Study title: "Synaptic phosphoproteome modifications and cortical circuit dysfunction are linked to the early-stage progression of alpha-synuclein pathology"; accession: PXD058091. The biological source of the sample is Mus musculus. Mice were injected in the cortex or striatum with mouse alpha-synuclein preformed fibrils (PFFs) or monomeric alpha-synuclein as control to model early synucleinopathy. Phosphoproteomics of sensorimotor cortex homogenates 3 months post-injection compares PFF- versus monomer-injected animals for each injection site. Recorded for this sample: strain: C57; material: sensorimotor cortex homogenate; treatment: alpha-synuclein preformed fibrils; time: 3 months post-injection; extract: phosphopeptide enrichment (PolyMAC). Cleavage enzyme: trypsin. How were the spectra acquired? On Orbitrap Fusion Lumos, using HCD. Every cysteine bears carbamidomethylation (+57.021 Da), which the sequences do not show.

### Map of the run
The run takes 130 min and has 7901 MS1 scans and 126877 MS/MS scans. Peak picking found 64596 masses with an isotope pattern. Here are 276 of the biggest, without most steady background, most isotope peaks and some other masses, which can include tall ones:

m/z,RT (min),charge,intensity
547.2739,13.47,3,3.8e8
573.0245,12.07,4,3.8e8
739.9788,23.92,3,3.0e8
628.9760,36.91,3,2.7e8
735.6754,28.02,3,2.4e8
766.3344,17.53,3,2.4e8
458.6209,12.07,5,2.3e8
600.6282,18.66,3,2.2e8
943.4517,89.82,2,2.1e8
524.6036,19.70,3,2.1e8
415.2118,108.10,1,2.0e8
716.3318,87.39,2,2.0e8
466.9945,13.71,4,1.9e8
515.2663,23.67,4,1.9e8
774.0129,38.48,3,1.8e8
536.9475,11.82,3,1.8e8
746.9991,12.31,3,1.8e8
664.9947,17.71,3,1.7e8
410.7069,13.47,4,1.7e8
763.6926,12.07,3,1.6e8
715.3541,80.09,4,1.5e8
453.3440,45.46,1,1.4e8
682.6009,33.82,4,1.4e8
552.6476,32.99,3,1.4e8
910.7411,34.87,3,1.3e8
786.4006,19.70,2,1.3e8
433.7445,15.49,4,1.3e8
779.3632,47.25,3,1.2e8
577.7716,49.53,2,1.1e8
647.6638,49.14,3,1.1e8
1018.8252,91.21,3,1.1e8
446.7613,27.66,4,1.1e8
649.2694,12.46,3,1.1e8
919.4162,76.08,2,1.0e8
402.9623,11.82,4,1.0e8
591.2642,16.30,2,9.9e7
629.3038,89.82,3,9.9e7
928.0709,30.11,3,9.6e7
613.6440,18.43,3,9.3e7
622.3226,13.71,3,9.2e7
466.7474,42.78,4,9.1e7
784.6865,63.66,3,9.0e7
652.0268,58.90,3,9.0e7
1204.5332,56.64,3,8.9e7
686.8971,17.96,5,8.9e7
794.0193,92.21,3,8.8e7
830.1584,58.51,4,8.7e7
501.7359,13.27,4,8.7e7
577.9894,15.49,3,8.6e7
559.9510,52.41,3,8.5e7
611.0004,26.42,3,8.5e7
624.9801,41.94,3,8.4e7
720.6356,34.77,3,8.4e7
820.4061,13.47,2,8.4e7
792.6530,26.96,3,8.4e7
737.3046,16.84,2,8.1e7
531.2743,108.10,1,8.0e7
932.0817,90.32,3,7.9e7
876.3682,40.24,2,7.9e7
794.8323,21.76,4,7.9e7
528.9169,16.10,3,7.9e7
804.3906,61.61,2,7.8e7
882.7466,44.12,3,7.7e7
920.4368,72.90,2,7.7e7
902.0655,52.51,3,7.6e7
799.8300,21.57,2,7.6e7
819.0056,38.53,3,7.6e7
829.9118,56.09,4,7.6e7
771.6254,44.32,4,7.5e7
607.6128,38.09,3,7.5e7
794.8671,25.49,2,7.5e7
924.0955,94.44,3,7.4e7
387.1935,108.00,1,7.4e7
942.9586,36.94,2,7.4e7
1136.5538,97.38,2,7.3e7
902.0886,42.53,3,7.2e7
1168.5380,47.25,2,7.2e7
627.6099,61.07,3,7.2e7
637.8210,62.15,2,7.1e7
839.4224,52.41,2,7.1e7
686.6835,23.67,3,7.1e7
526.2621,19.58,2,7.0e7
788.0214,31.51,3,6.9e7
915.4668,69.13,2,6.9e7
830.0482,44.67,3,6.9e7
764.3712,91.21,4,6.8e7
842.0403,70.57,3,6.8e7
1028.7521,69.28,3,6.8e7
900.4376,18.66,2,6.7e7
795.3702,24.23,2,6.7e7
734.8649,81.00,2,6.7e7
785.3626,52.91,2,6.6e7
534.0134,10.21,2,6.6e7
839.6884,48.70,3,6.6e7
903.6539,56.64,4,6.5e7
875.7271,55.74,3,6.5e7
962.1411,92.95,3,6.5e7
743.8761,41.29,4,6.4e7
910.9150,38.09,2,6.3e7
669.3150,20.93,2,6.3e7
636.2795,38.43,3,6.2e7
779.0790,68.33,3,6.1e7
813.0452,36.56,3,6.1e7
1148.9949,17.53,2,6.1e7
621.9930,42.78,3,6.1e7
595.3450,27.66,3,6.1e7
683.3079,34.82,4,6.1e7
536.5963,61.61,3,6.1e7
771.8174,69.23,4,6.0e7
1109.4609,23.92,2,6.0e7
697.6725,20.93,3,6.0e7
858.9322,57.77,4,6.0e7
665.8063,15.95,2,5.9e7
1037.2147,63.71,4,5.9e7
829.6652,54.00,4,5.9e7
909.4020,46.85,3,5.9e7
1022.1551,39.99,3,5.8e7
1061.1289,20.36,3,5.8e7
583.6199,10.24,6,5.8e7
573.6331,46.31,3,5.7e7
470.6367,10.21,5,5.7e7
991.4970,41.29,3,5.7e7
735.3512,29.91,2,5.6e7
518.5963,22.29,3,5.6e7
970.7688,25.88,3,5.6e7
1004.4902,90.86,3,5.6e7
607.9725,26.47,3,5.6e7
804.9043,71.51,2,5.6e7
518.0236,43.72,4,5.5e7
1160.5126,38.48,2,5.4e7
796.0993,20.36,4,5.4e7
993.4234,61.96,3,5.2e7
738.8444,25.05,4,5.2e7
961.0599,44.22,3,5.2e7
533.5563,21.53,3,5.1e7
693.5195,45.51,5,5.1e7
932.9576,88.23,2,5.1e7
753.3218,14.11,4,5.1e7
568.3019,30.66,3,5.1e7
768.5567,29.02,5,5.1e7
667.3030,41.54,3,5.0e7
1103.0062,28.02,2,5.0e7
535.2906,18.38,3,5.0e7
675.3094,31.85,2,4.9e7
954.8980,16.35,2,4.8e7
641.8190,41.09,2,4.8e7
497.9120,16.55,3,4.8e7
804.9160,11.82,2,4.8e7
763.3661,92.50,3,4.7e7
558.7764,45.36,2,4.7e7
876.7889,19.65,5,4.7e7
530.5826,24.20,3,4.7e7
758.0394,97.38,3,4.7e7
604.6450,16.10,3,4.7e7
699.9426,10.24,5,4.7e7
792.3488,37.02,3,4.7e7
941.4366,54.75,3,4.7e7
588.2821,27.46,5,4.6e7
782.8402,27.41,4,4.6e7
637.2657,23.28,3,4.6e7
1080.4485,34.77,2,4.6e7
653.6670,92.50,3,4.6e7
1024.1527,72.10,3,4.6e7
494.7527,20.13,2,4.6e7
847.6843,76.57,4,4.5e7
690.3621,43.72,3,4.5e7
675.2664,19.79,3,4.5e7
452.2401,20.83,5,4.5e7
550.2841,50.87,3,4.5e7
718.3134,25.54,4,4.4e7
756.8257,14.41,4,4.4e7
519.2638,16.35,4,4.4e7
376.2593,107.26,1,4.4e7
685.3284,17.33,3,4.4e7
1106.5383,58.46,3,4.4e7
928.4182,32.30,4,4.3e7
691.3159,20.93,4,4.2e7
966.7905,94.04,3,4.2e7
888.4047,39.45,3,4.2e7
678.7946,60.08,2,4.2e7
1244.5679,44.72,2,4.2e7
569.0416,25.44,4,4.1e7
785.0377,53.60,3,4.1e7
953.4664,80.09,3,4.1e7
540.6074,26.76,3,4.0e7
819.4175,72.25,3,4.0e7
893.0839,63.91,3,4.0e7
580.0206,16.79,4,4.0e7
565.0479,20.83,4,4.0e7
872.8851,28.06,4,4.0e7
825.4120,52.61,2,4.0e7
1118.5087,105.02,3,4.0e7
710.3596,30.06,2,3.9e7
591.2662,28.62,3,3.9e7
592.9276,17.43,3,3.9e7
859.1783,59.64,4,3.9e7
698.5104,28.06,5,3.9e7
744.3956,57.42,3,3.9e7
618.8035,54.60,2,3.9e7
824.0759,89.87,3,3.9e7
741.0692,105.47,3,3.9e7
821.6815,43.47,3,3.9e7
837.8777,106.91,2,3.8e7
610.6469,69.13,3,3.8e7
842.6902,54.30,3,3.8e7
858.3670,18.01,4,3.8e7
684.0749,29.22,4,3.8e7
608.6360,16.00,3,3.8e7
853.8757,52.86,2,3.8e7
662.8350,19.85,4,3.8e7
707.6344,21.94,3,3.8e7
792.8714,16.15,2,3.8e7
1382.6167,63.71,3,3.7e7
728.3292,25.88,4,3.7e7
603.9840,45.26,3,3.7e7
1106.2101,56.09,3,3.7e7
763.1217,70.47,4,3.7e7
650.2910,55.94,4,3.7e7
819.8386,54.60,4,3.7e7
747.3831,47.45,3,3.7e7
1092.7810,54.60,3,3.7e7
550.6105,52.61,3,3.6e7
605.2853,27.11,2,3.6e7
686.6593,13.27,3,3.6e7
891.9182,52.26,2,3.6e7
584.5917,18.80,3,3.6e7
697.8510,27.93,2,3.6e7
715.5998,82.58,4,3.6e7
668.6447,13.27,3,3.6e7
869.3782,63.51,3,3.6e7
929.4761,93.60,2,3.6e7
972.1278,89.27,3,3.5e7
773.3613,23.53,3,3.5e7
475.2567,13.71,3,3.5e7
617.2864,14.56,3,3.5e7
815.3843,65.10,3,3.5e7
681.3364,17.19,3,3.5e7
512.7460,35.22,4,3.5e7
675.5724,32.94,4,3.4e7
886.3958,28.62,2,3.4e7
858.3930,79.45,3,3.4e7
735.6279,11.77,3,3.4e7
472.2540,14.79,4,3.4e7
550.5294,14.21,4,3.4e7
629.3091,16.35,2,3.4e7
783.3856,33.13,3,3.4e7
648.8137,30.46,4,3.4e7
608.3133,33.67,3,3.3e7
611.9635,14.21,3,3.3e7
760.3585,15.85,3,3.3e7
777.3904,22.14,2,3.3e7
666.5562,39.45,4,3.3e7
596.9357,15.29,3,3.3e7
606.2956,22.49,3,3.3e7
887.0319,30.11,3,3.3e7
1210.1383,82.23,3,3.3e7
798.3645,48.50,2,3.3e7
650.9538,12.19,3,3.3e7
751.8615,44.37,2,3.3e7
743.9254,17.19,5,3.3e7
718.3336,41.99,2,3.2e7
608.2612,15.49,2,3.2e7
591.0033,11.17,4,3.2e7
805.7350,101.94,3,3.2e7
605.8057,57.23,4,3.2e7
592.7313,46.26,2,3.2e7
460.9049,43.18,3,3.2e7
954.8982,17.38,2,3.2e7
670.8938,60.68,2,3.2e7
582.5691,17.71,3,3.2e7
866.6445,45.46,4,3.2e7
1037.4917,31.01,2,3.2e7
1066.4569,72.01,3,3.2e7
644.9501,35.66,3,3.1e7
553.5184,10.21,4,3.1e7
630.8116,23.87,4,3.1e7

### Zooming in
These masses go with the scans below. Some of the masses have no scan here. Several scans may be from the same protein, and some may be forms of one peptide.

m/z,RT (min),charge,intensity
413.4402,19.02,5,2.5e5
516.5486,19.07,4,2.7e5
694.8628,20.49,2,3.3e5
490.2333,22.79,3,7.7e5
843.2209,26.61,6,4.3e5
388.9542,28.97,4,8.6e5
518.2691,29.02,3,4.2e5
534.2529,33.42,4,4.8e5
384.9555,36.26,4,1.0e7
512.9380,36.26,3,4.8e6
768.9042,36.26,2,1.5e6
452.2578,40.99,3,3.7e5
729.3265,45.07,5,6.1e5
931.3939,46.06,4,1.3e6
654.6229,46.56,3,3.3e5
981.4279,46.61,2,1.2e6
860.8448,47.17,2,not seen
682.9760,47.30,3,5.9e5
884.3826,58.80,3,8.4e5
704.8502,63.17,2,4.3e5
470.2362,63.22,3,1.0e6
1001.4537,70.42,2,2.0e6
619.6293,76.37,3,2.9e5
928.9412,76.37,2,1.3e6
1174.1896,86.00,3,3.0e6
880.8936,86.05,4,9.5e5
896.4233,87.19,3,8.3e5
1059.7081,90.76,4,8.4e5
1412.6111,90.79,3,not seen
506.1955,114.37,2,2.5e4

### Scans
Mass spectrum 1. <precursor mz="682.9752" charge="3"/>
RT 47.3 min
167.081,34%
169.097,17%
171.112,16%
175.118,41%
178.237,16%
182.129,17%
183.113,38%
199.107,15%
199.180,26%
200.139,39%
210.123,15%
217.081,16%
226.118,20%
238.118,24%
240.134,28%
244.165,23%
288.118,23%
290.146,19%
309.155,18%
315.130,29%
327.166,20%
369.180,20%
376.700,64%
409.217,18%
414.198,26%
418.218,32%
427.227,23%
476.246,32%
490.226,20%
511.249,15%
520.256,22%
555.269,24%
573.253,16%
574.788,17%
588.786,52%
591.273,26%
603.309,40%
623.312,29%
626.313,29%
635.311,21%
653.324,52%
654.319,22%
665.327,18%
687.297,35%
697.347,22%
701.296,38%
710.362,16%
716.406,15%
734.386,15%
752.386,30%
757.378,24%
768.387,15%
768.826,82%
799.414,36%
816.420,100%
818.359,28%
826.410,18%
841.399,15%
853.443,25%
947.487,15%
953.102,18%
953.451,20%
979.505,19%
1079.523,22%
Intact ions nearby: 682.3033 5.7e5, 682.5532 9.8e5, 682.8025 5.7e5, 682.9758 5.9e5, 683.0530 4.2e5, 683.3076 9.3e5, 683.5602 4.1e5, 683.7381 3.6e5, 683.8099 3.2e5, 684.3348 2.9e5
What each peak is:
| m/z | ion |
|---|---|
| 175.118 | y1 |
| 290.146 | y2 |
| 490.226 | y4 |
| 603.309 | y5 |
| 853.443 | y7 |
| 427.227 | y7++ |
| 418.218 | y7-H2O++ |
| 574.788 | y10-H3PO4++ |
| 623.312 | y11-H3PO4++ |
| 210.123 | b2-H2O |
| 687.297 | b7-NH3 |
| 200.139 | a2 |
Proposed peptide: QVNSTSSPS(ph)PEHLLAEDR (prob. 0.90)
Protein: Uracil phosphoribosyltransferase homolog (Uprt, B1AVZ0)

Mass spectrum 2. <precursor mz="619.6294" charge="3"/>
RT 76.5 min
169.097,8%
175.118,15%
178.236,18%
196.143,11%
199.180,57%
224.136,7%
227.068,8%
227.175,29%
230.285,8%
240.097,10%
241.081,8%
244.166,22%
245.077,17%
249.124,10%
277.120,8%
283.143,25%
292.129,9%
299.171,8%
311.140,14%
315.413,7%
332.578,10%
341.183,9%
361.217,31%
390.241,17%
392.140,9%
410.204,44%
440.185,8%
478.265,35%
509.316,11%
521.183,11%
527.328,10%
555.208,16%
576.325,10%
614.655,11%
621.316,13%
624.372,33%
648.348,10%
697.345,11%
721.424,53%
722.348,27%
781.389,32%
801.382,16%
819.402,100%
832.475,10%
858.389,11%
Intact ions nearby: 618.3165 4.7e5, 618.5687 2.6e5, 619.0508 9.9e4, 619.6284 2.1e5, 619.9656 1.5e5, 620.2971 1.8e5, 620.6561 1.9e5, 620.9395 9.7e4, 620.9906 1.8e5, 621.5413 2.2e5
What each peak is:
| m/z | ion |
|---|---|
| 244.166 | y2 |
| 722.348 | y6 |
| 819.402 | y7 |
| 410.204 | y7++ |
| 227.175 | b2 |
| 390.241 | b3 |
| 624.372 | y6-H3PO4 |
| 721.424 | y7-H3PO4 |
| 361.217 | y7-H3PO4++ |
| 199.180 | a2 |
| 227.068 | internal-ED-H2O |
| 245.077 | internal-ED |
| 249.124 | internal-FE-CO |
| 277.120 | internal-FE |
| 283.143 | internal-YF-CO |
| 311.140 | internal-YF |
| 440.185 | internal-YFE |
| 555.208 | internal-YFED |
Proposed peptide: LIYFEDEQPPTLS(ph)PK (prob. 0.90); alternatively LIYFEDEQPPT(ph)LSPK (prob. 0.10)
Protein: a variant or close relative of Calcium-activated potassium channel subunit alpha-1 (Kcnma1, Q08460)

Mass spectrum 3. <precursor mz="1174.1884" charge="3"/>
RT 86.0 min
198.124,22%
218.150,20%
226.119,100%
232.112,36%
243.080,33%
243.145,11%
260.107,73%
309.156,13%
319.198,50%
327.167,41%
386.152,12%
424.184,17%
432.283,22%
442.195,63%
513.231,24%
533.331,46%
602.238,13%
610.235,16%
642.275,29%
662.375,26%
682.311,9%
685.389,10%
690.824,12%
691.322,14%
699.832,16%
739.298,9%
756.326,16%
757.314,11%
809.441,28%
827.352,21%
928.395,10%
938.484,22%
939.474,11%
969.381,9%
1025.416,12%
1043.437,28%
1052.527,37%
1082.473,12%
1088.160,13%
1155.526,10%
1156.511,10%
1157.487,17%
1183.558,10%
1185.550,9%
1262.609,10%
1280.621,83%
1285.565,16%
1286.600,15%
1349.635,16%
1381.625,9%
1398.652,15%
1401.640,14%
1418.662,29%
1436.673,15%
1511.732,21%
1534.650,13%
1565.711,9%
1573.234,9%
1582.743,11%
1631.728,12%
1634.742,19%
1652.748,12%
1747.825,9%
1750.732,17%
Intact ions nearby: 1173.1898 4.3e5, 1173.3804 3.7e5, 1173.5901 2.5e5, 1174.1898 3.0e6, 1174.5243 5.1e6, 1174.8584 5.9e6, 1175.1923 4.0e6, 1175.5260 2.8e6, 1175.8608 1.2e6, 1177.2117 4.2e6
What each peak is:
| m/z | ion |
|---|---|
| 218.150 | y2 |
| 319.198 | y3 |
| 432.283 | y4 |
| 533.331 | y5 |
| 662.375 | y6 |
| 809.441 | y7 |
| 938.484 | y8 |
| 1052.527 | y9 |
| 1183.558 | y10 |
| 1280.621 | y11 |
| 1534.650 | y13 |
| 1750.732 | y15 |
| 260.107 | b2 |
| 1262.609 | y11-H2O |
| 1349.635 | y12-H3PO4 |
| 1436.673 | y13-H3PO4 |
| 1565.711 | y14-H3PO4 |
| 1652.748 | y15-H3PO4 |
| 1401.640 | y25-H2O++ |
| 232.112 | a2 |
| 198.124 | internal-PQ-CO |
| 226.119 | internal-PQ |
| 243.145 | internal-NK |
| 309.156 | internal-PQT-H2O |
| 327.167 | internal-PQT |
| 386.152 | internal-CPQ |
| 442.195 | internal-PQTD |
| 513.231 | internal-PQTDA |
| 642.275 | internal-PQTDAE |
Proposed peptide: VCPQTDAENATDNKLISESS(ph)PMNEFETLTAK (prob. 0.95)
Protein: Kinesin-like protein KIF21A (Kif21a, Q9QXL2)

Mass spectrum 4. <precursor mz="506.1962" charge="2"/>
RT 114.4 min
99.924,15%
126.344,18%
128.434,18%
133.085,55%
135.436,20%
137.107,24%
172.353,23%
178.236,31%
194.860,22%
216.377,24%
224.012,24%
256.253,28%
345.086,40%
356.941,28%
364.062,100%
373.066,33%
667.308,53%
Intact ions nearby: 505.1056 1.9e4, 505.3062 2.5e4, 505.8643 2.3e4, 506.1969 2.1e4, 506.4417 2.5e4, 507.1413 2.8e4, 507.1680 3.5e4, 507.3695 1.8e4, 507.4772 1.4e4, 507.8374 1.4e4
What each peak is:
| m/z | ion |
|---|---|
| 667.308 | y5 |
| 345.086 | b2 |
Proposed peptide: Y(ph)TPM(ox)EFK (prob. 0.50); alternatively YT(ph)PM(ox)EFK (prob. 0.10)
Protein: Semaphorin-5B (Sema5b, Q60519), if the peptide is right

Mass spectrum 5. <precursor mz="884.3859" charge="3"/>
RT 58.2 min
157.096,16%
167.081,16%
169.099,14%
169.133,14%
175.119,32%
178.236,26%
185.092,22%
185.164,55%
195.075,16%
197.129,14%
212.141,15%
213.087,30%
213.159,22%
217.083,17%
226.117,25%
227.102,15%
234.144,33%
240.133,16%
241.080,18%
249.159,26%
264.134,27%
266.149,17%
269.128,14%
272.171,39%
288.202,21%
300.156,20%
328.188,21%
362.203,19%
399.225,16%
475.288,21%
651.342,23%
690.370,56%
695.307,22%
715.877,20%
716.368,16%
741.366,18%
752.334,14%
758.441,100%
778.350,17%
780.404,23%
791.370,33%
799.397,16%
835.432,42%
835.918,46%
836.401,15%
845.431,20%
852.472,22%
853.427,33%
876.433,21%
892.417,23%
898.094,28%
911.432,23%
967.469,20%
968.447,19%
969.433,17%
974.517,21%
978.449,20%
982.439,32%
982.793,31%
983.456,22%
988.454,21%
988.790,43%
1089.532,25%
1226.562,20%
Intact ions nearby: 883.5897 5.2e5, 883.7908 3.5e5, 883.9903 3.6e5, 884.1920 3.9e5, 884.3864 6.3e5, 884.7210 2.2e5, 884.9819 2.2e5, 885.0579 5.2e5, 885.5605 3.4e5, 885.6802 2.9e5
What each peak is:
| m/z | ion |
|---|---|
| 234.144 | y2 |
| 362.203 | y4 |
| 475.288 | y5 |
| 758.441 | y8 |
| 974.517 | y10 |
| 1089.532 | y11 |
| 213.159 | b2 |
| 328.188 | b3 |
| 399.225 | b4 |
| 185.164 | a2 |
| 300.156 | internal-DAI |
Proposed peptide: LVDAICDKMS(ph)DSM(ox)DTDPSVLGASK (prob. 0.40); alternatively LVDAICDKM(ox)SDS(ph)MDTDPSVLGASK (prob. 0.30); alternatively LVDAICDKM(ox)S(ph)DSMDTDPSVLGASK (prob. 0.20)
Protein: Ras-related protein Rab-3B (Rab3b, Q9CZT8)

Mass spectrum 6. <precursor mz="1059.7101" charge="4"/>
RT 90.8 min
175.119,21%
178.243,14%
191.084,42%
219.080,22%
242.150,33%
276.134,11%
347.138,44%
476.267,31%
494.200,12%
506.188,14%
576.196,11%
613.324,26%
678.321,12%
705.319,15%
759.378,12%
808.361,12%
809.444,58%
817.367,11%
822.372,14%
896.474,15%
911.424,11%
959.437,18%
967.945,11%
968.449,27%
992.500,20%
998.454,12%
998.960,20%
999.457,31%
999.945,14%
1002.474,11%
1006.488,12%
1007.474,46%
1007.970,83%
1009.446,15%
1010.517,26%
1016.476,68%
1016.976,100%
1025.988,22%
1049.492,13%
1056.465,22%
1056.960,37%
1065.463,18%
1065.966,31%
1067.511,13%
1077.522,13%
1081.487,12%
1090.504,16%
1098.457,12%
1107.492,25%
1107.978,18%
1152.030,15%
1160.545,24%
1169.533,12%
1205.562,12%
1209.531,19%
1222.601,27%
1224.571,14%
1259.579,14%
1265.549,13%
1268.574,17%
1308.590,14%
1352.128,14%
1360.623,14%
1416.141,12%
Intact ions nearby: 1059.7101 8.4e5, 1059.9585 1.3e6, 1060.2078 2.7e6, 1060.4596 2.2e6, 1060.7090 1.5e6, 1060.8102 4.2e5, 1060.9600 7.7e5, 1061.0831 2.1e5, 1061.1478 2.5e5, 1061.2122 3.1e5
What each peak is:
| m/z | ion |
|---|---|
| 175.119 | y1 |
| 476.267 | y4 |
| 613.324 | y5 |
| 809.444 | y7 |
| 896.474 | y8 |
| 1010.517 | y9 |
| 1222.601 | y11 |
| 1065.463 | y19++ |
| 219.080 | b2 |
| 347.138 | b3 |
| 494.200 | b4 |
| 992.500 | y9-H2O |
| 1205.562 | y11-NH3 |
| 808.361 | y14-NH3++ |
| 967.945 | y18-H3PO4++ |
| 1016.476 | y19-H3PO4++ |
| 1056.465 | y19-H2O++ |
| 1056.960 | y19-NH3++ |
| 1209.531 | y22-NH3++ |
| 191.084 | a2 |
| 506.188 | internal-QFDD |
| 1016.976 | y19-H3PO4++ 13C |
| 1065.966 | y19++ 13C |
Proposed peptide: SMQFDDS(ph)IGVLQANSQGFTPPGMDRSS(ph)PDNSPVHGMLR (prob. 0.50); alternatively SMQFDDSIGVLQANS(ph)QGFTPPGMDRSS(ph)PDNSPVHGMLR (prob. 0.15); alternatively SMQFDDSIGVLQANSQGFT(ph)PPGMDRSS(ph)PDNSPVHGMLR (prob. 0.10); alternatively SMQFDDS(ph)IGVLQANSQGFTPPGMDRS(ph)SPDNSPVHGMLR (prob. 0.10)
Protein: Calcium-activated potassium channel subunit alpha-1 (Kcnma1, Q08460)

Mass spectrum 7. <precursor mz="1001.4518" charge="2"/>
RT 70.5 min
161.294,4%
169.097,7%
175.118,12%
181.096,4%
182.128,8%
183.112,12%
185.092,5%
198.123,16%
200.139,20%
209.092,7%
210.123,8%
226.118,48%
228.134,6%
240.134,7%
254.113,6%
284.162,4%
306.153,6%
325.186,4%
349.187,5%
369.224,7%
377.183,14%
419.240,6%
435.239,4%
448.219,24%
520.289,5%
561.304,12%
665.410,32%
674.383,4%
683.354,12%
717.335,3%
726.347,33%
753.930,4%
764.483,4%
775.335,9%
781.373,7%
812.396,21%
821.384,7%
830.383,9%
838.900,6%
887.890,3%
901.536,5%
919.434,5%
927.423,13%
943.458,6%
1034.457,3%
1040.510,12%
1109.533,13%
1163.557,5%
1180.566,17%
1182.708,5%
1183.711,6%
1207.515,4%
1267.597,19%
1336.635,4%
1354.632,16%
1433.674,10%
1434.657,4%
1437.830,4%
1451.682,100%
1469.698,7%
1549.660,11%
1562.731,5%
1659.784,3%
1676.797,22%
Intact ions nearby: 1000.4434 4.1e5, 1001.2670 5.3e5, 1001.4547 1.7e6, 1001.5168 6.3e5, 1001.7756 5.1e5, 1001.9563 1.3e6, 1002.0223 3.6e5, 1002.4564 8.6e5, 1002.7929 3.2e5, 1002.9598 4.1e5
What each peak is:
| m/z | ion |
|---|---|
| 175.118 | y1 |
| 419.240 | y3 |
| 520.289 | y4 |
| 683.354 | y5 |
| 812.396 | y6 |
| 927.423 | y7 |
| 1040.510 | y8 |
| 1207.515 | y9 |
| 1549.660 | y13 |
| 775.335 | y13++ |
| 887.890 | y15++ |
| 228.134 | b2 |
| 325.186 | b3 |
| 1109.533 | y9-H3PO4 |
| 1180.566 | y10-H3PO4 |
| 1267.597 | y11-H3PO4 |
| 1354.632 | y12-H3PO4 |
| 1451.682 | y13-H3PO4 |
| 726.347 | y13-H3PO4++ |
| 1676.797 | y15-H3PO4 |
| 838.900 | y15-H3PO4++ |
| 210.123 | b2-H2O |
| 435.239 | b4-H2O |
| 200.139 | a2 |
| 185.092 | internal-PS |
| 198.123 | internal-PQ-CO |
| 226.118 | internal-PQ |
Proposed peptide: QVPQPSSAS(ph)LDEYTLMR (prob. 0.99)
Protein: Insulin receptor substrate 2 (Irs2, P81122)

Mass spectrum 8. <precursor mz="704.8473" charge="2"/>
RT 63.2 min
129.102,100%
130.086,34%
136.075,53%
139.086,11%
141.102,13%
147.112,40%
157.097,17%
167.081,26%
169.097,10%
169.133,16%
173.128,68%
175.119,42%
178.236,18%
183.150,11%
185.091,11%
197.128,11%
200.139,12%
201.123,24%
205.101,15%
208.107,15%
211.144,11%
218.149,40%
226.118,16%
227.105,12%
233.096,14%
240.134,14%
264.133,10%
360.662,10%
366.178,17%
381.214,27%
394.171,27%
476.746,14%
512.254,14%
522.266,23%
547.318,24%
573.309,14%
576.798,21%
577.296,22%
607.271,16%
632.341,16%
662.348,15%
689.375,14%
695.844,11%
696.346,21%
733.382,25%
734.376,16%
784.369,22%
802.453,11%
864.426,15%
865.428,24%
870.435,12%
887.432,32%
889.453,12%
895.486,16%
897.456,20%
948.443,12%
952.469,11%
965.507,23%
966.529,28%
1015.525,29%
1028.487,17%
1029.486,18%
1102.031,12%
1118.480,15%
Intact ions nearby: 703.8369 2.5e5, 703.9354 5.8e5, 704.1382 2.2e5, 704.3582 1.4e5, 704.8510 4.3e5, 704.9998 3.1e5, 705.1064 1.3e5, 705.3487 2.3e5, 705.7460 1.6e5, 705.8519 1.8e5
What each peak is:
| m/z | ion |
|---|---|
| 147.112 | y1 |
| 218.149 | y2 |
| 381.214 | y3 |
| 512.254 | y4 |
| 887.432 | y7 |
| 1015.525 | y8 |
| 576.798 | y9++ |
| 394.171 | b3 |
| 522.266 | b4 |
| 784.369 | b6 |
| 897.456 | b7 |
| 1028.487 | b8 |
| 129.102 | y1-H2O |
| 130.086 | y1-NH3 |
| 200.139 | y2-H2O |
| 201.123 | y2-NH3 |
| 366.178 | a3 |
| 695.844 | precursor-H2O++ |
| 136.075 | imm. Y |
| 577.296 | y9++ 13C |
| 1029.486 | b8 13C |
Proposed peptide: (fo)-LDHKFDLMYAK (prob. 0.90)
Protein: Tubulin alpha-1B chain (Tuba1b, P05213) (or a close relative)

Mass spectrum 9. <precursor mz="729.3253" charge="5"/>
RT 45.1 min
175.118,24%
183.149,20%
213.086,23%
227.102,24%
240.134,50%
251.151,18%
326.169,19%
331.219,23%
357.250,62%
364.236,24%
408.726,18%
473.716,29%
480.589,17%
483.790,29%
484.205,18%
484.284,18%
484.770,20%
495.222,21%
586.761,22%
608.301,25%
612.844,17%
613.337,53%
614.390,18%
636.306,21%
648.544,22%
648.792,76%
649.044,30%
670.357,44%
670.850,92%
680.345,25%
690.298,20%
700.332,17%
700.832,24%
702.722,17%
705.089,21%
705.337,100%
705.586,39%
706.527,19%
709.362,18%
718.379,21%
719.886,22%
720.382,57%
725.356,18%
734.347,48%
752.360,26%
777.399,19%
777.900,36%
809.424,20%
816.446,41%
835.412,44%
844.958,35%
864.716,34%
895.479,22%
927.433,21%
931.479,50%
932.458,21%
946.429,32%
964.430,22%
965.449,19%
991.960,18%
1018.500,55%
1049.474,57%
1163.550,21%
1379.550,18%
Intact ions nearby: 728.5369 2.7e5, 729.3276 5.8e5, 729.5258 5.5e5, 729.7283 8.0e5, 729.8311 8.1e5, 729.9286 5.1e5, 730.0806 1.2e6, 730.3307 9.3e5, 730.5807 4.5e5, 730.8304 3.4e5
What each peak is:
| m/z | ion |
|---|---|
| 357.250 | y3 |
| 614.390 | y5 |
| 816.446 | y7 |
| 408.726 | y7++ |
| 931.479 | y8 |
| 1018.500 | y9 |
| 752.360 | b6 |
| 964.430 | b8 |
| 1163.550 | y10-H2O |
| 240.134 | b2-H2O |
| 484.205 | b4-H2O |
| 734.347 | b6-H2O |
| 946.429 | b8-H2O |
| 473.716 | b8-H2O++ |
| 586.761 | b10-H2O++ |
| 636.306 | b11-H2O++ |
| 700.332 | b12-H2O++ |
| 700.832 | b12-NH3++ |
| 965.449 | b17-H3PO4++ |
| 326.169 | internal-PEV |
| 495.222 | internal-EDLH |
Proposed peptide: EKEDLHPDPEVQS(ph)AKDETFGEYSDSDEKPLK (prob. 0.60); alternatively EKEDLHPDPEVQSAKDET(ph)FGEYSDSDEKPLK (prob. 0.15); alternatively EKEDLHPDPEVQSAKDETFGEY(ph)SDSDEKPLK (prob. 0.10)
Protein: Neural cell adhesion molecule L1-like protein (Chl1, P70232)

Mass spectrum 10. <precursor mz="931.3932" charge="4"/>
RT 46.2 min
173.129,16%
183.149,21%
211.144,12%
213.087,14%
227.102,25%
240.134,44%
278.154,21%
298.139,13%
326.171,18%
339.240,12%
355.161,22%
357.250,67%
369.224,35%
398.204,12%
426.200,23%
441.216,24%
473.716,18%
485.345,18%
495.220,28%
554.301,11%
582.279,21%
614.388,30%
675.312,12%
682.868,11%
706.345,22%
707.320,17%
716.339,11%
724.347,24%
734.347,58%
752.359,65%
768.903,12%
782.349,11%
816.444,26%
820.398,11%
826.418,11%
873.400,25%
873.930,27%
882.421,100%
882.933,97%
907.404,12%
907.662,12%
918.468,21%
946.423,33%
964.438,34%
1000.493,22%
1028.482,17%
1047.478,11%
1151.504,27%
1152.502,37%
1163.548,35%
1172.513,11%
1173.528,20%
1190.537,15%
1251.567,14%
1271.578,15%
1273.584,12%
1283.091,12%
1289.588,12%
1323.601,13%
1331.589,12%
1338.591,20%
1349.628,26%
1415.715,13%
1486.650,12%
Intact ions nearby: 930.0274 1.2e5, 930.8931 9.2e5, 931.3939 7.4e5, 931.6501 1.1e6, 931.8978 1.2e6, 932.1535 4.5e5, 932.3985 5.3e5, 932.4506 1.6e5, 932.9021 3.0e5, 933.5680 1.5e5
What each peak is:
| m/z | ion |
|---|---|
| 357.250 | y3 |
| 485.345 | y4 |
| 614.388 | y5 |
| 816.444 | y7 |
| 752.359 | b6 |
| 964.438 | b8 |
| 1190.537 | b10 |
| 339.240 | y3-H2O |
| 1000.493 | y9-H3PO4 |
| 1163.548 | y10-H3PO4 |
| 582.279 | y10-H3PO4++ |
| 1349.628 | y12-H3PO4 |
| 675.312 | y12-H3PO4++ |
| 240.134 | b2-H2O |
| 734.347 | b6-H2O |
| 946.423 | b8-H2O |
| 473.716 | b8-H2O++ |
| 1172.513 | b10-H2O |
| 1271.578 | b11-H2O |
| 326.171 | internal-PEV |
| 495.220 | internal-EDLH |
Proposed peptide: EKEDLHPDPEVQS(ph)AKDETFGEYS(ph)DSDEKPLK (prob. 0.70); alternatively EKEDLHPDPEVQSAKDET(ph)FGEYS(ph)DSDEKPLK (prob. 0.20)
Protein: Neural cell adhesion molecule L1-like protein (Chl1, P70232)

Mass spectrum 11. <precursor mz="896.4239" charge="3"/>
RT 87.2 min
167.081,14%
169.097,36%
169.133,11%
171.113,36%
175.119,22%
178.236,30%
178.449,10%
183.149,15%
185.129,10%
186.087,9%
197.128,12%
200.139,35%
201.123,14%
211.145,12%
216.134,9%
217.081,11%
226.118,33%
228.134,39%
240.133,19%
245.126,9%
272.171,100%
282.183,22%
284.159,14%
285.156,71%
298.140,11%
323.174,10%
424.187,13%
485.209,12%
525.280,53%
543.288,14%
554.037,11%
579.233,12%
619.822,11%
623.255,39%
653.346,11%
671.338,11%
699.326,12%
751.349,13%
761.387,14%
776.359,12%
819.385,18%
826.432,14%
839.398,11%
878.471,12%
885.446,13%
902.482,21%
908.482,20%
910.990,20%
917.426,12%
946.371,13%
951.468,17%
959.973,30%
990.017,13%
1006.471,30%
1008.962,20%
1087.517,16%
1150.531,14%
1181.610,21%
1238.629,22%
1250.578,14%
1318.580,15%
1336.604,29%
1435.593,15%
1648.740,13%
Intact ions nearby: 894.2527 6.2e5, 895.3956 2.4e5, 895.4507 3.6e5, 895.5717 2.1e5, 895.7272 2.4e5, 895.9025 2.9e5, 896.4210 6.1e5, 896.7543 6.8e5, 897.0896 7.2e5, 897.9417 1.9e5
What each peak is:
| m/z | ion |
|---|---|
| 175.119 | y1 |
| 272.171 | y2 |
| 623.255 | y5 |
| 751.349 | y6 |
| 1006.471 | y9 |
| 1008.962 | y19++ |
| 171.113 | b2 |
| 285.156 | b3 |
| 671.338 | b7 |
| 525.280 | y5-H3PO4 |
| 1336.604 | y13-H3PO4 |
| 819.385 | y16-H3PO4++ |
| 959.973 | y19-H3PO4++ |
| 169.097 | internal-PA |
| 185.129 | internal-AL |
| 200.139 | internal-LN-CO |
| 201.123 | internal-LS |
| 216.134 | internal-SK |
| 228.134 | internal-LN |
| 282.183 | internal-PAL |
Proposed peptide: GLNLDGTPALSTLGGFS(ph)PASKPSS(ph)PR (prob. 0.80); alternatively GLNLDGTPALSTLGGFS(ph)PASKPS(ph)SPR (prob. 0.05)
Protein: Cyclin-L1 (Ccnl1, Q52KE7)

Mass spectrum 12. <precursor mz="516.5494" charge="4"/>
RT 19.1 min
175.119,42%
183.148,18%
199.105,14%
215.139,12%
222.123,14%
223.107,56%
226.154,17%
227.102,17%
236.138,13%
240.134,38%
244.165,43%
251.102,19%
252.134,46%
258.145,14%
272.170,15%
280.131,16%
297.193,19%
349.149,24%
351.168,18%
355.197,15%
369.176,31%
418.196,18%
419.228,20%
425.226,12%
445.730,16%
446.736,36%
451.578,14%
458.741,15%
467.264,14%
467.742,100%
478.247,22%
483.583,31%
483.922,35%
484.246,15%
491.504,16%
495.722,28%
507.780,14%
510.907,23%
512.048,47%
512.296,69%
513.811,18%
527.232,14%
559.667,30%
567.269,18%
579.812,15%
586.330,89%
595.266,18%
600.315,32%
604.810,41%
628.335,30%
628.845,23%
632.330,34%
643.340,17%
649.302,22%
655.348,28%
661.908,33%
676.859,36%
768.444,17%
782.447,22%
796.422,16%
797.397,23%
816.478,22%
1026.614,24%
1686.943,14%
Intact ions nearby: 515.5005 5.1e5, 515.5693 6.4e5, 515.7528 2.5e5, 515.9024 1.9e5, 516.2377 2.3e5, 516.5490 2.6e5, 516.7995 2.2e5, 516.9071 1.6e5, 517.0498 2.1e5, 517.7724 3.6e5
What each peak is:
| m/z | ion |
|---|---|
| 244.165 | y2 |
| 816.478 | y7 |
| 1026.614 | y9 |
| 513.811 | y9++ |
| 661.908 | y12++ |
| 559.667 | y15+++ |
| 258.145 | b2 |
| 226.154 | y2-H2O |
| 240.134 | b2-H2O |
| 369.176 | b3-H2O |
| 595.266 | b5-H2O |
| 512.048 | precursor-H2O++++ |
| 512.296 | precursor-NH3++++ |
| 297.193 | internal-KPA |
| 355.197 | internal-KEP |
Proposed peptide: EKEPEKPAKPLTTEKLPK (prob. 0.90)
Protein: Stromal membrane-associated protein 1 (Smap1, Q91VZ6)

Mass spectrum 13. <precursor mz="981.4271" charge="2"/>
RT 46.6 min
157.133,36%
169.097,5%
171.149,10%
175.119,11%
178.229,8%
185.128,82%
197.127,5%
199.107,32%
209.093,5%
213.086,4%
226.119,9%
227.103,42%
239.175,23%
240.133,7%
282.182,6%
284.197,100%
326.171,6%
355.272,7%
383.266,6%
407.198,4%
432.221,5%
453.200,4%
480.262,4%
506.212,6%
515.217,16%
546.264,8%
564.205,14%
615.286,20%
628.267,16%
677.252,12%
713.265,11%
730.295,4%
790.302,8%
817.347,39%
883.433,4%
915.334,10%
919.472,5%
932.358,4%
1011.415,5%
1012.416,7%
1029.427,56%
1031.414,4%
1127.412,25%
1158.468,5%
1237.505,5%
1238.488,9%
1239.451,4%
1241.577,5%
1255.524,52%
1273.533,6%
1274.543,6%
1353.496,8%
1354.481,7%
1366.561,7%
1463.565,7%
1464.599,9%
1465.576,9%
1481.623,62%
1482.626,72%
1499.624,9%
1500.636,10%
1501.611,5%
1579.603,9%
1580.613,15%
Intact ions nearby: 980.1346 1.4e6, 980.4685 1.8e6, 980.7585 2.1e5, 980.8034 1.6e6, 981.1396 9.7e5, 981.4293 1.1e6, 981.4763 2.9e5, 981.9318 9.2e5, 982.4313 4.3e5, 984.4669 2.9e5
What each peak is:
| m/z | ion |
|---|---|
| 175.119 | y1 |
| 432.221 | y3 |
| 546.264 | y4 |
| 713.265 | y5 |
| 915.334 | y7 |
| 1127.412 | y9 |
| 564.205 | y9++ |
| 1353.496 | y11 |
| 677.252 | y11++ |
| 1579.603 | y13 |
| 790.302 | y13++ |
| 185.128 | b2 |
| 284.197 | b3 |
| 383.266 | b4 |
| 615.286 | y5-H3PO4 |
| 817.347 | y7-H3PO4 |
| 1029.427 | y9-H3PO4 |
| 515.217 | y9-H3PO4++ |
| 1158.468 | y10-H3PO4 |
| 1255.524 | y11-H3PO4 |
| 628.267 | y11-H3PO4++ |
| 1481.623 | y13-H3PO4 |
| 157.133 | a2 |
| 355.272 | a4 |
| 197.127 | internal-VP |
| 199.107 | internal-PE-CO |
| 209.093 | internal-PE-H2O |
| 213.086 | internal-PD |
| 227.103 | internal-PE |
| 326.171 | internal-VPE |
| 453.200 | internal-PEPE |
| 1482.626 | y13-H3PO4 13C |
| 1580.613 | y13 13C |
Proposed peptide: ALVVPEPEPDSDS(ph)NQER (prob. 0.99)
Protein: E3 ubiquitin-protein ligase BRE1A (Rnf20, Q5DTM8)

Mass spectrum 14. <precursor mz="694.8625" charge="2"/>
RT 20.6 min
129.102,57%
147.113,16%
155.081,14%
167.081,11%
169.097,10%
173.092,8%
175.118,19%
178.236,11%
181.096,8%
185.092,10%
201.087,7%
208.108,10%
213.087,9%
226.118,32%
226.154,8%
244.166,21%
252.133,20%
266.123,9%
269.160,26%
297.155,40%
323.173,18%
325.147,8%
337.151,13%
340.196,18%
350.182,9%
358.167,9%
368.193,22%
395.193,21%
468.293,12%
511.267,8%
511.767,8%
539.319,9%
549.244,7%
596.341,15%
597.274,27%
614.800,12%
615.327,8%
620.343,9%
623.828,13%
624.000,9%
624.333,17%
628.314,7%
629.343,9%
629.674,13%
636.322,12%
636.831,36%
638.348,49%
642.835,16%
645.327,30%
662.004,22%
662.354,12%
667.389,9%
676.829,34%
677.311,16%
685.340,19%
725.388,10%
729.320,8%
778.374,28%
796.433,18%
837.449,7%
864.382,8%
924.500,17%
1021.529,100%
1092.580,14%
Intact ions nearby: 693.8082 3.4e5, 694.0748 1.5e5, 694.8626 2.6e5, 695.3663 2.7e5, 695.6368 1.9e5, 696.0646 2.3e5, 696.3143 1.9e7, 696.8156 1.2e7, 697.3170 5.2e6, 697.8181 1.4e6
What each peak is:
| m/z | ion |
|---|---|
| 147.113 | y1 |
| 244.166 | y2 |
| 638.348 | y6 |
| 725.388 | y7 |
| 1021.529 | y11 |
| 511.267 | y11++ |
| 1092.580 | y12 |
| 155.081 | b2 |
| 226.118 | b3 |
| 297.155 | b4 |
| 368.193 | b5 |
| 129.102 | y1-H2O |
| 226.154 | y2-H2O |
| 620.343 | y6-H2O |
| 208.108 | b3-H2O |
| 350.182 | b5-H2O |
| 269.160 | a4 |
| 340.196 | a5 |
| 395.193 | internal-PPAE |
| 511.767 | y11++ 13C |
Proposed peptide: GPAAAPGAASPPAEPK (prob. 0.99)
Protein: Ubiquilin-2 (Ubqln2, Q9QZM0)

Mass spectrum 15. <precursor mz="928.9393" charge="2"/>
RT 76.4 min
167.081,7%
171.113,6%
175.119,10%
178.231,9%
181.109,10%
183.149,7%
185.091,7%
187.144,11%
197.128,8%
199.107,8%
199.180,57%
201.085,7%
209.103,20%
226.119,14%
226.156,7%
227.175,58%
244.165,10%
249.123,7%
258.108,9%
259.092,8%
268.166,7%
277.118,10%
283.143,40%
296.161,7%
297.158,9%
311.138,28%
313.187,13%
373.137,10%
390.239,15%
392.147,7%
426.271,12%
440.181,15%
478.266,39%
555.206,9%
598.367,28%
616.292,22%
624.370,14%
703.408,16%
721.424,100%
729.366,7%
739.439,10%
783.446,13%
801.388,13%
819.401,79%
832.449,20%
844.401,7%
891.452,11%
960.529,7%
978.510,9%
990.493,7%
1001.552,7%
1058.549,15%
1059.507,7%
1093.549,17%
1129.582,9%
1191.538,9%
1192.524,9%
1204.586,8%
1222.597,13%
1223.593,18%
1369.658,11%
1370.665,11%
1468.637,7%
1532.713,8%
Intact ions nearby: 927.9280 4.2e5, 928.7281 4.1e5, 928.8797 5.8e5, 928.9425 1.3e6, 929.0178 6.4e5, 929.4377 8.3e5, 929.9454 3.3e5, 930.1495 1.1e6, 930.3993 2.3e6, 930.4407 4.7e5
The same neutral mass as scan 2, in a different charge state and at about the same time. Shared peaks include scan 2's b2, b3, y2 and y7.
What each peak is:
| m/z | ion |
|---|---|
| 244.165 | y2 |
| 819.401 | y7 |
| 1191.538 | y10 |
| 227.175 | b2 |
| 390.239 | b3 |
| 226.156 | y2-H2O |
| 313.187 | y3-H3PO4 |
| 426.271 | y4-H3PO4 |
| 624.370 | y6-H3PO4 |
| 721.424 | y7-H3PO4 |
| 801.388 | y7-H2O |
| 1093.549 | y10-H3PO4 |
| 1222.597 | y11-H3PO4 |
| 1369.658 | y12-H3PO4 |
| 1532.713 | y13-H3PO4 |
| 199.180 | a2 |
| 171.113 | internal-PT-CO |
| 199.107 | internal-PT |
| 226.119 | internal-QP |
| 249.123 | internal-FE-CO |
| 258.108 | internal-EQ |
| 277.118 | internal-FE |
| 283.143 | internal-YF-CO |
| 296.161 | internal-PPT |
| 311.138 | internal-YF |
| 373.137 | internal-DEQ |
| 392.147 | internal-FED |
| 440.181 | internal-YFE |
| 555.206 | internal-YFED |
| 1223.593 | y11-H3PO4 13C |
| 1370.665 | y12-H3PO4 13C |
Proposed peptide: LIYFEDEQPPTLS(ph)PK (prob. 0.99)
Protein: a variant or close relative of Calcium-activated potassium channel subunit alpha-1 (Kcnma1, Q08460)

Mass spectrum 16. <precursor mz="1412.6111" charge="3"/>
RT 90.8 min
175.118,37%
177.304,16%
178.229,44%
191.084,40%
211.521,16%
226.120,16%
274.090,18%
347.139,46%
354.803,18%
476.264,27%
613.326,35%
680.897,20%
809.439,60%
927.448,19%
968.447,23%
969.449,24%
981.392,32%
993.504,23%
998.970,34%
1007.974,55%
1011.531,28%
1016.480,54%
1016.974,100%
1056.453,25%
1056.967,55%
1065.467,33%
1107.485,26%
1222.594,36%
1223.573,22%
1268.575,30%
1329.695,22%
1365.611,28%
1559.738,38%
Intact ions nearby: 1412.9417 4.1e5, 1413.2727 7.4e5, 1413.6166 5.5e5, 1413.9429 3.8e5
What each peak is:
| m/z | ion |
|---|---|
| 175.118 | y1 |
| 476.264 | y4 |
| 613.326 | y5 |
| 809.439 | y7 |
| 1222.594 | y11 |
| 1065.467 | y19++ |
| 347.139 | b3 |
| 981.392 | b9 |
| 993.504 | y9-NH3 |
| 1016.480 | y19-H3PO4++ |
| 1056.453 | y19-H2O++ |
| 1056.967 | y19-NH3++ |
| 191.084 | a2 |
| 1016.974 | y19-H3PO4++ 13C |
Proposed peptide: SMQFDDSIGVLQANSQGFT(ph)PPGMDRSS(ph)PDNSPVHGMLR (prob. 0.30); alternatively SMQFDDSIGVLQANS(ph)QGFTPPGMDRSS(ph)PDNSPVHGMLR (prob. 0.15); alternatively SMQFDDS(ph)IGVLQANSQGFTPPGMDRSS(ph)PDNSPVHGMLR (prob. 0.10)
Protein: Calcium-activated potassium channel subunit alpha-1 (Kcnma1, Q08460), if the peptide is right

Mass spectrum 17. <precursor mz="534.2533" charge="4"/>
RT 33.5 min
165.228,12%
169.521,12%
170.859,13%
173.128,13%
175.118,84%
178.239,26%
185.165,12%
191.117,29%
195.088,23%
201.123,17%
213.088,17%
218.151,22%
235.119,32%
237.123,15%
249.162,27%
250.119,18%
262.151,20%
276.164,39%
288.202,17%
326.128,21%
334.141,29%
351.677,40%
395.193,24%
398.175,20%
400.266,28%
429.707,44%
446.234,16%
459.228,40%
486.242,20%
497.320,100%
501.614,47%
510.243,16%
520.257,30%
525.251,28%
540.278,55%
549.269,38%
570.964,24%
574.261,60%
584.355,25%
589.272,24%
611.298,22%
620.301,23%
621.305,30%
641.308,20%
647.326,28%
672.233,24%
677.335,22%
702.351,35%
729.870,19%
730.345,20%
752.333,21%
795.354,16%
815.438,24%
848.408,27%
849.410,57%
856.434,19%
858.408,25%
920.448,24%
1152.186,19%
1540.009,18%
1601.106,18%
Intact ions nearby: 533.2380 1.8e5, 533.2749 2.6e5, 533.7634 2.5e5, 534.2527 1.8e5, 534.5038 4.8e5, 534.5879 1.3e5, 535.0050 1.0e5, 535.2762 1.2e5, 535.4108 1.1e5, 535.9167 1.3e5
What each peak is:
| m/z | ion |
|---|---|
| 175.118 | y1 |
| 276.164 | y2 |
| 672.233 | y5 |
| 589.272 | y9++ |
| 326.128 | b3 |
| 730.345 | b7 |
| 858.408 | b8 |
| 429.707 | b8++ |
| 611.298 | b11++ |
| 459.228 | y4-H3PO4 |
| 574.261 | y5-H3PO4 |
| 702.351 | y6-H3PO4 |
| 351.677 | y6-H3PO4++ |
| 815.438 | y7-H3PO4 |
| 540.278 | y9-H3PO4++ |
Proposed peptide: MGHPHGLQVTYLKDNS(ph)TR (prob. 0.95)
Protein: ArfGAP with dual PH domains 1 (Adap1, E9PY16)

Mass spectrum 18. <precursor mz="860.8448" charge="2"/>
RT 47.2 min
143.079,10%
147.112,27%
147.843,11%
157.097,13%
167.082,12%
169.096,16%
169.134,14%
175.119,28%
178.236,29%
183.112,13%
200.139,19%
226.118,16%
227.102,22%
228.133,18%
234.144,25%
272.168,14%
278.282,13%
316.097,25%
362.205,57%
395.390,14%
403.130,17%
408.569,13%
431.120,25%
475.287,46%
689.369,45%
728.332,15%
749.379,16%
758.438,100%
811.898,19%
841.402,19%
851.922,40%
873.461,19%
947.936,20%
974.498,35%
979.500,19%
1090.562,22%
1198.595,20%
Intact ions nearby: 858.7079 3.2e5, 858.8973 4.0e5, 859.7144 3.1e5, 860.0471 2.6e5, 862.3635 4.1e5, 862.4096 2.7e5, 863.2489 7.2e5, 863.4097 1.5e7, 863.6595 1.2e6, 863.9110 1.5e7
What each peak is:
| m/z | ion |
|---|---|
| 147.112 | y1 |
| 234.144 | y2 |
| 362.205 | y4 |
| 475.287 | y5 |
| 758.438 | y8 |
| 873.461 | y9 |
| 974.498 | y10 |
| 316.097 | b3-H2O |
| 403.130 | b4-H3PO4 |
Proposed peptide: MSDS(ph)MDTDPSVLGASK (prob. 0.55); alternatively MS(ph)DSMDTDPSVLGASK (prob. 0.45)
Protein: Ras-related protein Rab-3B (Rab3b, Q9CZT8)

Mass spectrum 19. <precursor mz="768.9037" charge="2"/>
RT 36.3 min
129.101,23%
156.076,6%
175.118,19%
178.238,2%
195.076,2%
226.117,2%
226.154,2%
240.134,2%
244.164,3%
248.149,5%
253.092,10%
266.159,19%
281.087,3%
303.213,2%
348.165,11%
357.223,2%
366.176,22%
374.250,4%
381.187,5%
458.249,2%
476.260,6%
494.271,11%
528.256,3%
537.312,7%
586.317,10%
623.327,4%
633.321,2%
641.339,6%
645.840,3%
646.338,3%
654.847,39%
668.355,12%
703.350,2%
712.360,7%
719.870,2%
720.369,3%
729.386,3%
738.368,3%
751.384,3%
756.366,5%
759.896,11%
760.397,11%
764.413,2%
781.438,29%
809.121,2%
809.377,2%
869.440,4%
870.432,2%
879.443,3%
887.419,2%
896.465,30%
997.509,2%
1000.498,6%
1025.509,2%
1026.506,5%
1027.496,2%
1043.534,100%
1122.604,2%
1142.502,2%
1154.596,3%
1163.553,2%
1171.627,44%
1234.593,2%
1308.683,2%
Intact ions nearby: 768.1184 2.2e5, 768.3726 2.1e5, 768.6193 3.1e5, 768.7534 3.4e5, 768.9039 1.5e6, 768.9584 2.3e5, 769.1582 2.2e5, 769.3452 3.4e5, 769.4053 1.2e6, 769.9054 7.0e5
What each peak is:
| m/z | ion |
|---|---|
| 175.118 | y1 |
| 303.213 | y2 |
| 374.250 | y3 |
| 537.312 | y4 |
| 668.355 | y5 |
| 781.438 | y6 |
| 896.465 | y7 |
| 1043.534 | y8 |
| 1171.627 | y9 |
| 586.317 | y9++ |
| 1308.683 | y10 |
| 654.847 | y10++ |
| 712.360 | y11++ |
| 366.176 | b3 |
| 494.271 | b4 |
| 641.339 | b5 |
| 756.366 | b6 |
| 1000.498 | b8 |
| 1163.553 | b9 |
| 1234.593 | b10 |
| 357.223 | y3-NH3 |
| 764.413 | y6-NH3 |
| 879.443 | y7-NH3 |
| 1026.506 | y8-NH3 |
| 1154.596 | y9-NH3 |
| 645.840 | y10-H2O++ |
| 646.338 | y10-NH3++ |
| 703.350 | y11-H2O++ |
| 348.165 | b3-H2O |
| 476.260 | b4-H2O |
| 623.327 | b5-H2O |
| 759.896 | precursor-H2O++ |
| 253.092 | internal-DH |
| 266.159 | internal-HK |
| 381.187 | internal-DHK |
| 528.256 | internal-DHKF |
| 760.397 | precursor-H2O++ 13C |
Proposed peptide: LDHKFDLMYAKR (prob. 0.99)
Protein: Tubulin alpha-1B chain (Tuba1b, P05213) (or a close relative)

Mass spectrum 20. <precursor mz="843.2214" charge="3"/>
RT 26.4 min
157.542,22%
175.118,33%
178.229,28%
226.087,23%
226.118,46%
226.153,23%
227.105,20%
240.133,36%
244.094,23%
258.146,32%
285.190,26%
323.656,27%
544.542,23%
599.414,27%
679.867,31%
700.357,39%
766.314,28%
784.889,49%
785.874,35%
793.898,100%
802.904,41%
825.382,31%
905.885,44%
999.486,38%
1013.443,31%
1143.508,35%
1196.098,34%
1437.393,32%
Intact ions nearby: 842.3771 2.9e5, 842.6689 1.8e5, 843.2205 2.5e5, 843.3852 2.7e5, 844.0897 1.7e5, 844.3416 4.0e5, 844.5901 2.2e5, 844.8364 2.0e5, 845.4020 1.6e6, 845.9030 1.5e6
What each peak is: none made
Proposed peptide: unassigned

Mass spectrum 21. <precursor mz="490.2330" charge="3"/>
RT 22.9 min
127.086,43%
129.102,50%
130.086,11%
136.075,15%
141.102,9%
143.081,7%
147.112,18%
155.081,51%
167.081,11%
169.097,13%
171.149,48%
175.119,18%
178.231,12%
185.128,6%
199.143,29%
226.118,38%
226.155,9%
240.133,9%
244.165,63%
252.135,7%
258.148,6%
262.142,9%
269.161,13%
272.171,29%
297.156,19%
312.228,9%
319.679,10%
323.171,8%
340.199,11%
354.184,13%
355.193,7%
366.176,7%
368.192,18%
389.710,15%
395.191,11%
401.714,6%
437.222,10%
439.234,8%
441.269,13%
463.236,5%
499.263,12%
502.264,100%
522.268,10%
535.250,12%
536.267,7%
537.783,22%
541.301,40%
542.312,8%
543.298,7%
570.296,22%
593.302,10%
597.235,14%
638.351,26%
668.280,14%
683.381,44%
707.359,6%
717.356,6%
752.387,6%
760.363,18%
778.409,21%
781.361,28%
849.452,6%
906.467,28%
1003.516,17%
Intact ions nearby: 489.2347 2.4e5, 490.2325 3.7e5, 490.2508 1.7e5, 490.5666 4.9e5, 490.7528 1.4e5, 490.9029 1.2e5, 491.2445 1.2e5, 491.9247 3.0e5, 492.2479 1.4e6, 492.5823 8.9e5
Relative to scan 14, the neutral mass is about 79.97 Da heavier. Recurring here: that scan's b2, b3, b4, b5, y1, y2 and y6.
What each peak is:
| m/z | ion |
|---|---|
| 147.112 | y1 |
| 244.165 | y2 |
| 541.301 | y5 |
| 638.351 | y6 |
| 319.679 | y6++ |
| 155.081 | b2 |
| 226.118 | b3 |
| 297.156 | b4 |
| 368.192 | b5 |
| 522.268 | b7 |
| 593.302 | b8 |
| 129.102 | y1-H2O |
| 130.086 | y1-NH3 |
| 226.155 | y2-H2O |
| 355.193 | y3-H2O |
| 778.409 | y8-H3PO4 |
| 389.710 | y8-H3PO4++ |
| 849.452 | y9-H3PO4 |
| 906.467 | y10-H3PO4 |
| 1003.516 | y11-H3PO4 |
| 502.264 | y11-H3PO4++ |
| 537.783 | y12-H3PO4++ |
| 127.086 | a2 |
| 269.161 | a4 |
| 340.199 | a5 |
| 141.102 | internal-PA-CO |
| 143.081 | internal-AA |
| 169.097 | internal-PA |
| 240.133 | internal-PAA |
| 395.191 | internal-PPAE |
Proposed peptide: GPAAAPGAAS(ph)PPAEPK (prob. 0.99)
Protein: Ubiquilin-2 (Ubqln2, Q9QZM0)

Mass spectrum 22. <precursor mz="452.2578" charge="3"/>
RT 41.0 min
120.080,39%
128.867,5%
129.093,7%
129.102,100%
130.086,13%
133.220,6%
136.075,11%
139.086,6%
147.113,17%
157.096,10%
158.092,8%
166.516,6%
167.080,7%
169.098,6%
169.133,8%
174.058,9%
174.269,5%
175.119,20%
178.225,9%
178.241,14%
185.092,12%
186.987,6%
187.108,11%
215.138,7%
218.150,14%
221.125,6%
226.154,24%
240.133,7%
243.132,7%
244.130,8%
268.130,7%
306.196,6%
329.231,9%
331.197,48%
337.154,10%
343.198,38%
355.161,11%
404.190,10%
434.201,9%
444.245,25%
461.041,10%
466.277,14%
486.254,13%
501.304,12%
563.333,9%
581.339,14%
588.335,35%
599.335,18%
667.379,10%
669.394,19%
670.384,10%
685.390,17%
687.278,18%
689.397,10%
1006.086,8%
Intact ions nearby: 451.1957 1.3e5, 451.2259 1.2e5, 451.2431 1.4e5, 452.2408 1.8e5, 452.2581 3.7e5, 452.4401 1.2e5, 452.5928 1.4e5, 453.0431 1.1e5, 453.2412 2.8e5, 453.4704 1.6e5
What each peak is:
| m/z | ion |
|---|---|
| 147.113 | y1 |
| 331.197 | y3 |
| 501.304 | y5 |
| 588.335 | y6 |
| 685.390 | y7 |
| 343.198 | y7++ |
| 244.130 | b2 |
| 486.254 | b4 |
| 599.335 | b5 |
| 670.384 | b6 |
| 129.102 | y1-H2O |
| 130.086 | y1-NH3 |
| 157.096 | y3-H2O++ |
| 667.379 | y7-H2O |
| 355.161 | b3-H2O |
Proposed peptide: DKELLAPSGLPSK (prob. 0.99)
Protein: Kinesin-like protein KIF21A (Kif21a, Q9QXL2)

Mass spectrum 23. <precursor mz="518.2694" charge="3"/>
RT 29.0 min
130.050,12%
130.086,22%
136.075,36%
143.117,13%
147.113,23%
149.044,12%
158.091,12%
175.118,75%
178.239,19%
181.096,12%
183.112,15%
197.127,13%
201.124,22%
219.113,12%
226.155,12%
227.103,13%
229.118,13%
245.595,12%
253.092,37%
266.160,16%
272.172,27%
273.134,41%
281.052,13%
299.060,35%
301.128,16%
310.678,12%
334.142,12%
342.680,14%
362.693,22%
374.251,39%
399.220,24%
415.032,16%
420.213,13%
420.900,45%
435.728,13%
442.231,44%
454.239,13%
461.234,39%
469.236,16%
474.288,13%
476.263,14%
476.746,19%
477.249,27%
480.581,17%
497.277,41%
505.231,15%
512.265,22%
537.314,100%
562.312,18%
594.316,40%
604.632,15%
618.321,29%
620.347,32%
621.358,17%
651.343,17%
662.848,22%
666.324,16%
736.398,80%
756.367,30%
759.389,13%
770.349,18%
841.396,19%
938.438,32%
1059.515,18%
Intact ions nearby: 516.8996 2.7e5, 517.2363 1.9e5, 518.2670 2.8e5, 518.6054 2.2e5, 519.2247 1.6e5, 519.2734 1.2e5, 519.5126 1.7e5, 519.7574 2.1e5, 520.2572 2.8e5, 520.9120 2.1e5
Compared with scan 19, the neutral mass is about 15.99 Da heavier. Shared peaks include scan 19's b6, y1, y3 and y4. Shifted by that mass, divided by the ion's charge: that scan's y8 to 1059.515, y9++ to 594.316, y10++ to 662.848.
What each peak is:
| m/z | ion |
|---|---|
| 175.118 | y1 |
| 374.251 | y3 |
| 537.314 | y4 |
| 342.680 | y5++ |
| 399.220 | y6++ |
| 1059.515 | y8 |
| 594.316 | y9++ |
| 662.848 | y10++ |
| 442.231 | y10+++ |
| 229.118 | b2 |
| 756.367 | b6 |
| 158.091 | y1-NH3 |
| 620.347 | y5-CH4SO |
| 310.678 | y5-CH4SO++ |
| 562.312 | y9-CH4SO++ |
| 476.263 | b4-H2O |
| 477.249 | b4-NH3 |
| 201.124 | a2 |
| 512.265 | precursor-H2O+++ |
| 136.075 | imm. Y |
Proposed peptide: LDHKFDLM(ox)YAKR (prob. 0.99)
Protein: Tubulin alpha-1B chain (Tuba1b, P05213) (or a close relative)

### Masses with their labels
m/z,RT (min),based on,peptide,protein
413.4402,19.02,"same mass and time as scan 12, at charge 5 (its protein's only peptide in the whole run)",EKEPEKPAKPLTTEKLPK,Smap1 (rests on one peptide)
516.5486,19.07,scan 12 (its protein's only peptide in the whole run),EKEPEKPAKPLTTEKLPK,Smap1 (rests on one peptide)
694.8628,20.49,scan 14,GPAAAPGAASPPAEPK,Ubqln2
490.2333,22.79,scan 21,GPAAAPGAAS(ph)PPAEPK,Ubqln2
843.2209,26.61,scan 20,unknown,-
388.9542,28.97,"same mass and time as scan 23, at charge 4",LDHKFDLM(ox)YAKR,Tuba1b (or a close relative)
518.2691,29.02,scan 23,LDHKFDLM(ox)YAKR,Tuba1b (or a close relative)
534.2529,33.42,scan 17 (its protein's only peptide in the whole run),MGHPHGLQVTYLKDNS(ph)TR,Adap1 (rests on one peptide)
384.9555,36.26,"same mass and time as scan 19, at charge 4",LDHKFDLMYAKR,Tuba1b (or a close relative)
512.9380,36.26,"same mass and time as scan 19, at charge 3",LDHKFDLMYAKR,Tuba1b (or a close relative)
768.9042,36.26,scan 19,LDHKFDLMYAKR,Tuba1b (or a close relative)
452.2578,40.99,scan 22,DKELLAPSGLPSK,Kif21a
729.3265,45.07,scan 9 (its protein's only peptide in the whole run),EKEDLHPDPEVQS(ph)AKDETFGEYSDSDEKPLK (site uncertain),Chl1 (rests on one peptide)
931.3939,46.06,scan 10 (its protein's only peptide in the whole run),EKEDLHPDPEVQS(ph)AKDETFGEYS(ph)DSDEKPLK (site uncertain),Chl1 (rests on one peptide)
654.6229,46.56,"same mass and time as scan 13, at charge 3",ALVVPEPEPDSDS(ph)NQER,Rnf20
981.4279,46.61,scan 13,ALVVPEPEPDSDS(ph)NQER,Rnf20
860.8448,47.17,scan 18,MSDS(ph)MDTDPSVLGASK (site uncertain),Rab3b
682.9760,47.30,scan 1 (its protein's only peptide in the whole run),QVNSTSSPS(ph)PEHLLAEDR,Uprt (rests on one peptide)
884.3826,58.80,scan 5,LVDAICDKMS(ph)DSM(ox)DTDPSVLGASK (site uncertain),Rab3b
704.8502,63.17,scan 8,(fo)-LDHKFDLMYAK,Tuba1b (or a close relative)
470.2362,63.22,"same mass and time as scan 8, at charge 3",(fo)-LDHKFDLMYAK,Tuba1b (or a close relative)
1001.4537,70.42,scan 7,QVPQPSSAS(ph)LDEYTLMR,Irs2
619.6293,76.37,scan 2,LIYFEDEQPPTLS(ph)PK (site uncertain),a variant or close relative of Kcnma1
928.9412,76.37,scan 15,LIYFEDEQPPTLS(ph)PK,a variant or close relative of Kcnma1
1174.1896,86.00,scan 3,VCPQTDAENATDNKLISESS(ph)PMNEFETLTAK,Kif21a
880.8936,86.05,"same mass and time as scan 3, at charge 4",VCPQTDAENATDNKLISESS(ph)PMNEFETLTAK,Kif21a
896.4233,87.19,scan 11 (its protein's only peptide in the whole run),GLNLDGTPALSTLGGFS(ph)PASKPSS(ph)PR (site uncertain),Ccnl1 (rests on one peptide)
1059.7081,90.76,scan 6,SMQFDDS(ph)IGVLQANSQGFTPPGMDRSS(ph)PDNSPVHGMLR (site uncertain),Kcnma1
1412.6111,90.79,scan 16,SMQFDDSIGVLQANSQGFT(ph)PPGMDRSS(ph)PDNSPVHGMLR (only a guess),"Kcnma1, if the peptide is right"
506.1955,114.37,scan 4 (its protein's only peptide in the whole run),Y(ph)TPM(ox)EFK (uncertain),"Sema5b, if the peptide is right (rests on one peptide)"

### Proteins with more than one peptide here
- Scans 2, 6 and 15: 2 peptides of Calcium-activated potassium channel subunit alpha-1 (Kcnma1, Q08460) or of its close relatives. Scan 16 may belong here too.
- Scans 3 and 22: 2 peptides of Kinesin-like protein KIF21A (Kif21a, Q9QXL2). These scans cover residues 239-269 and 1210-1222 of its 1672 residues.
- Scans 5 and 18: 2 peptides of Ras-related protein Rab-3B (Rab3b, Q9CZT8). These scans cover residues 179-202 of its 219 residues.
- Scans 8, 19 and 23: 2 peptides of Tubulin alpha-1B chain (Tuba1b, P05213). These scans cover residues 391-402 of its 451 residues. Each could also come from a close relative.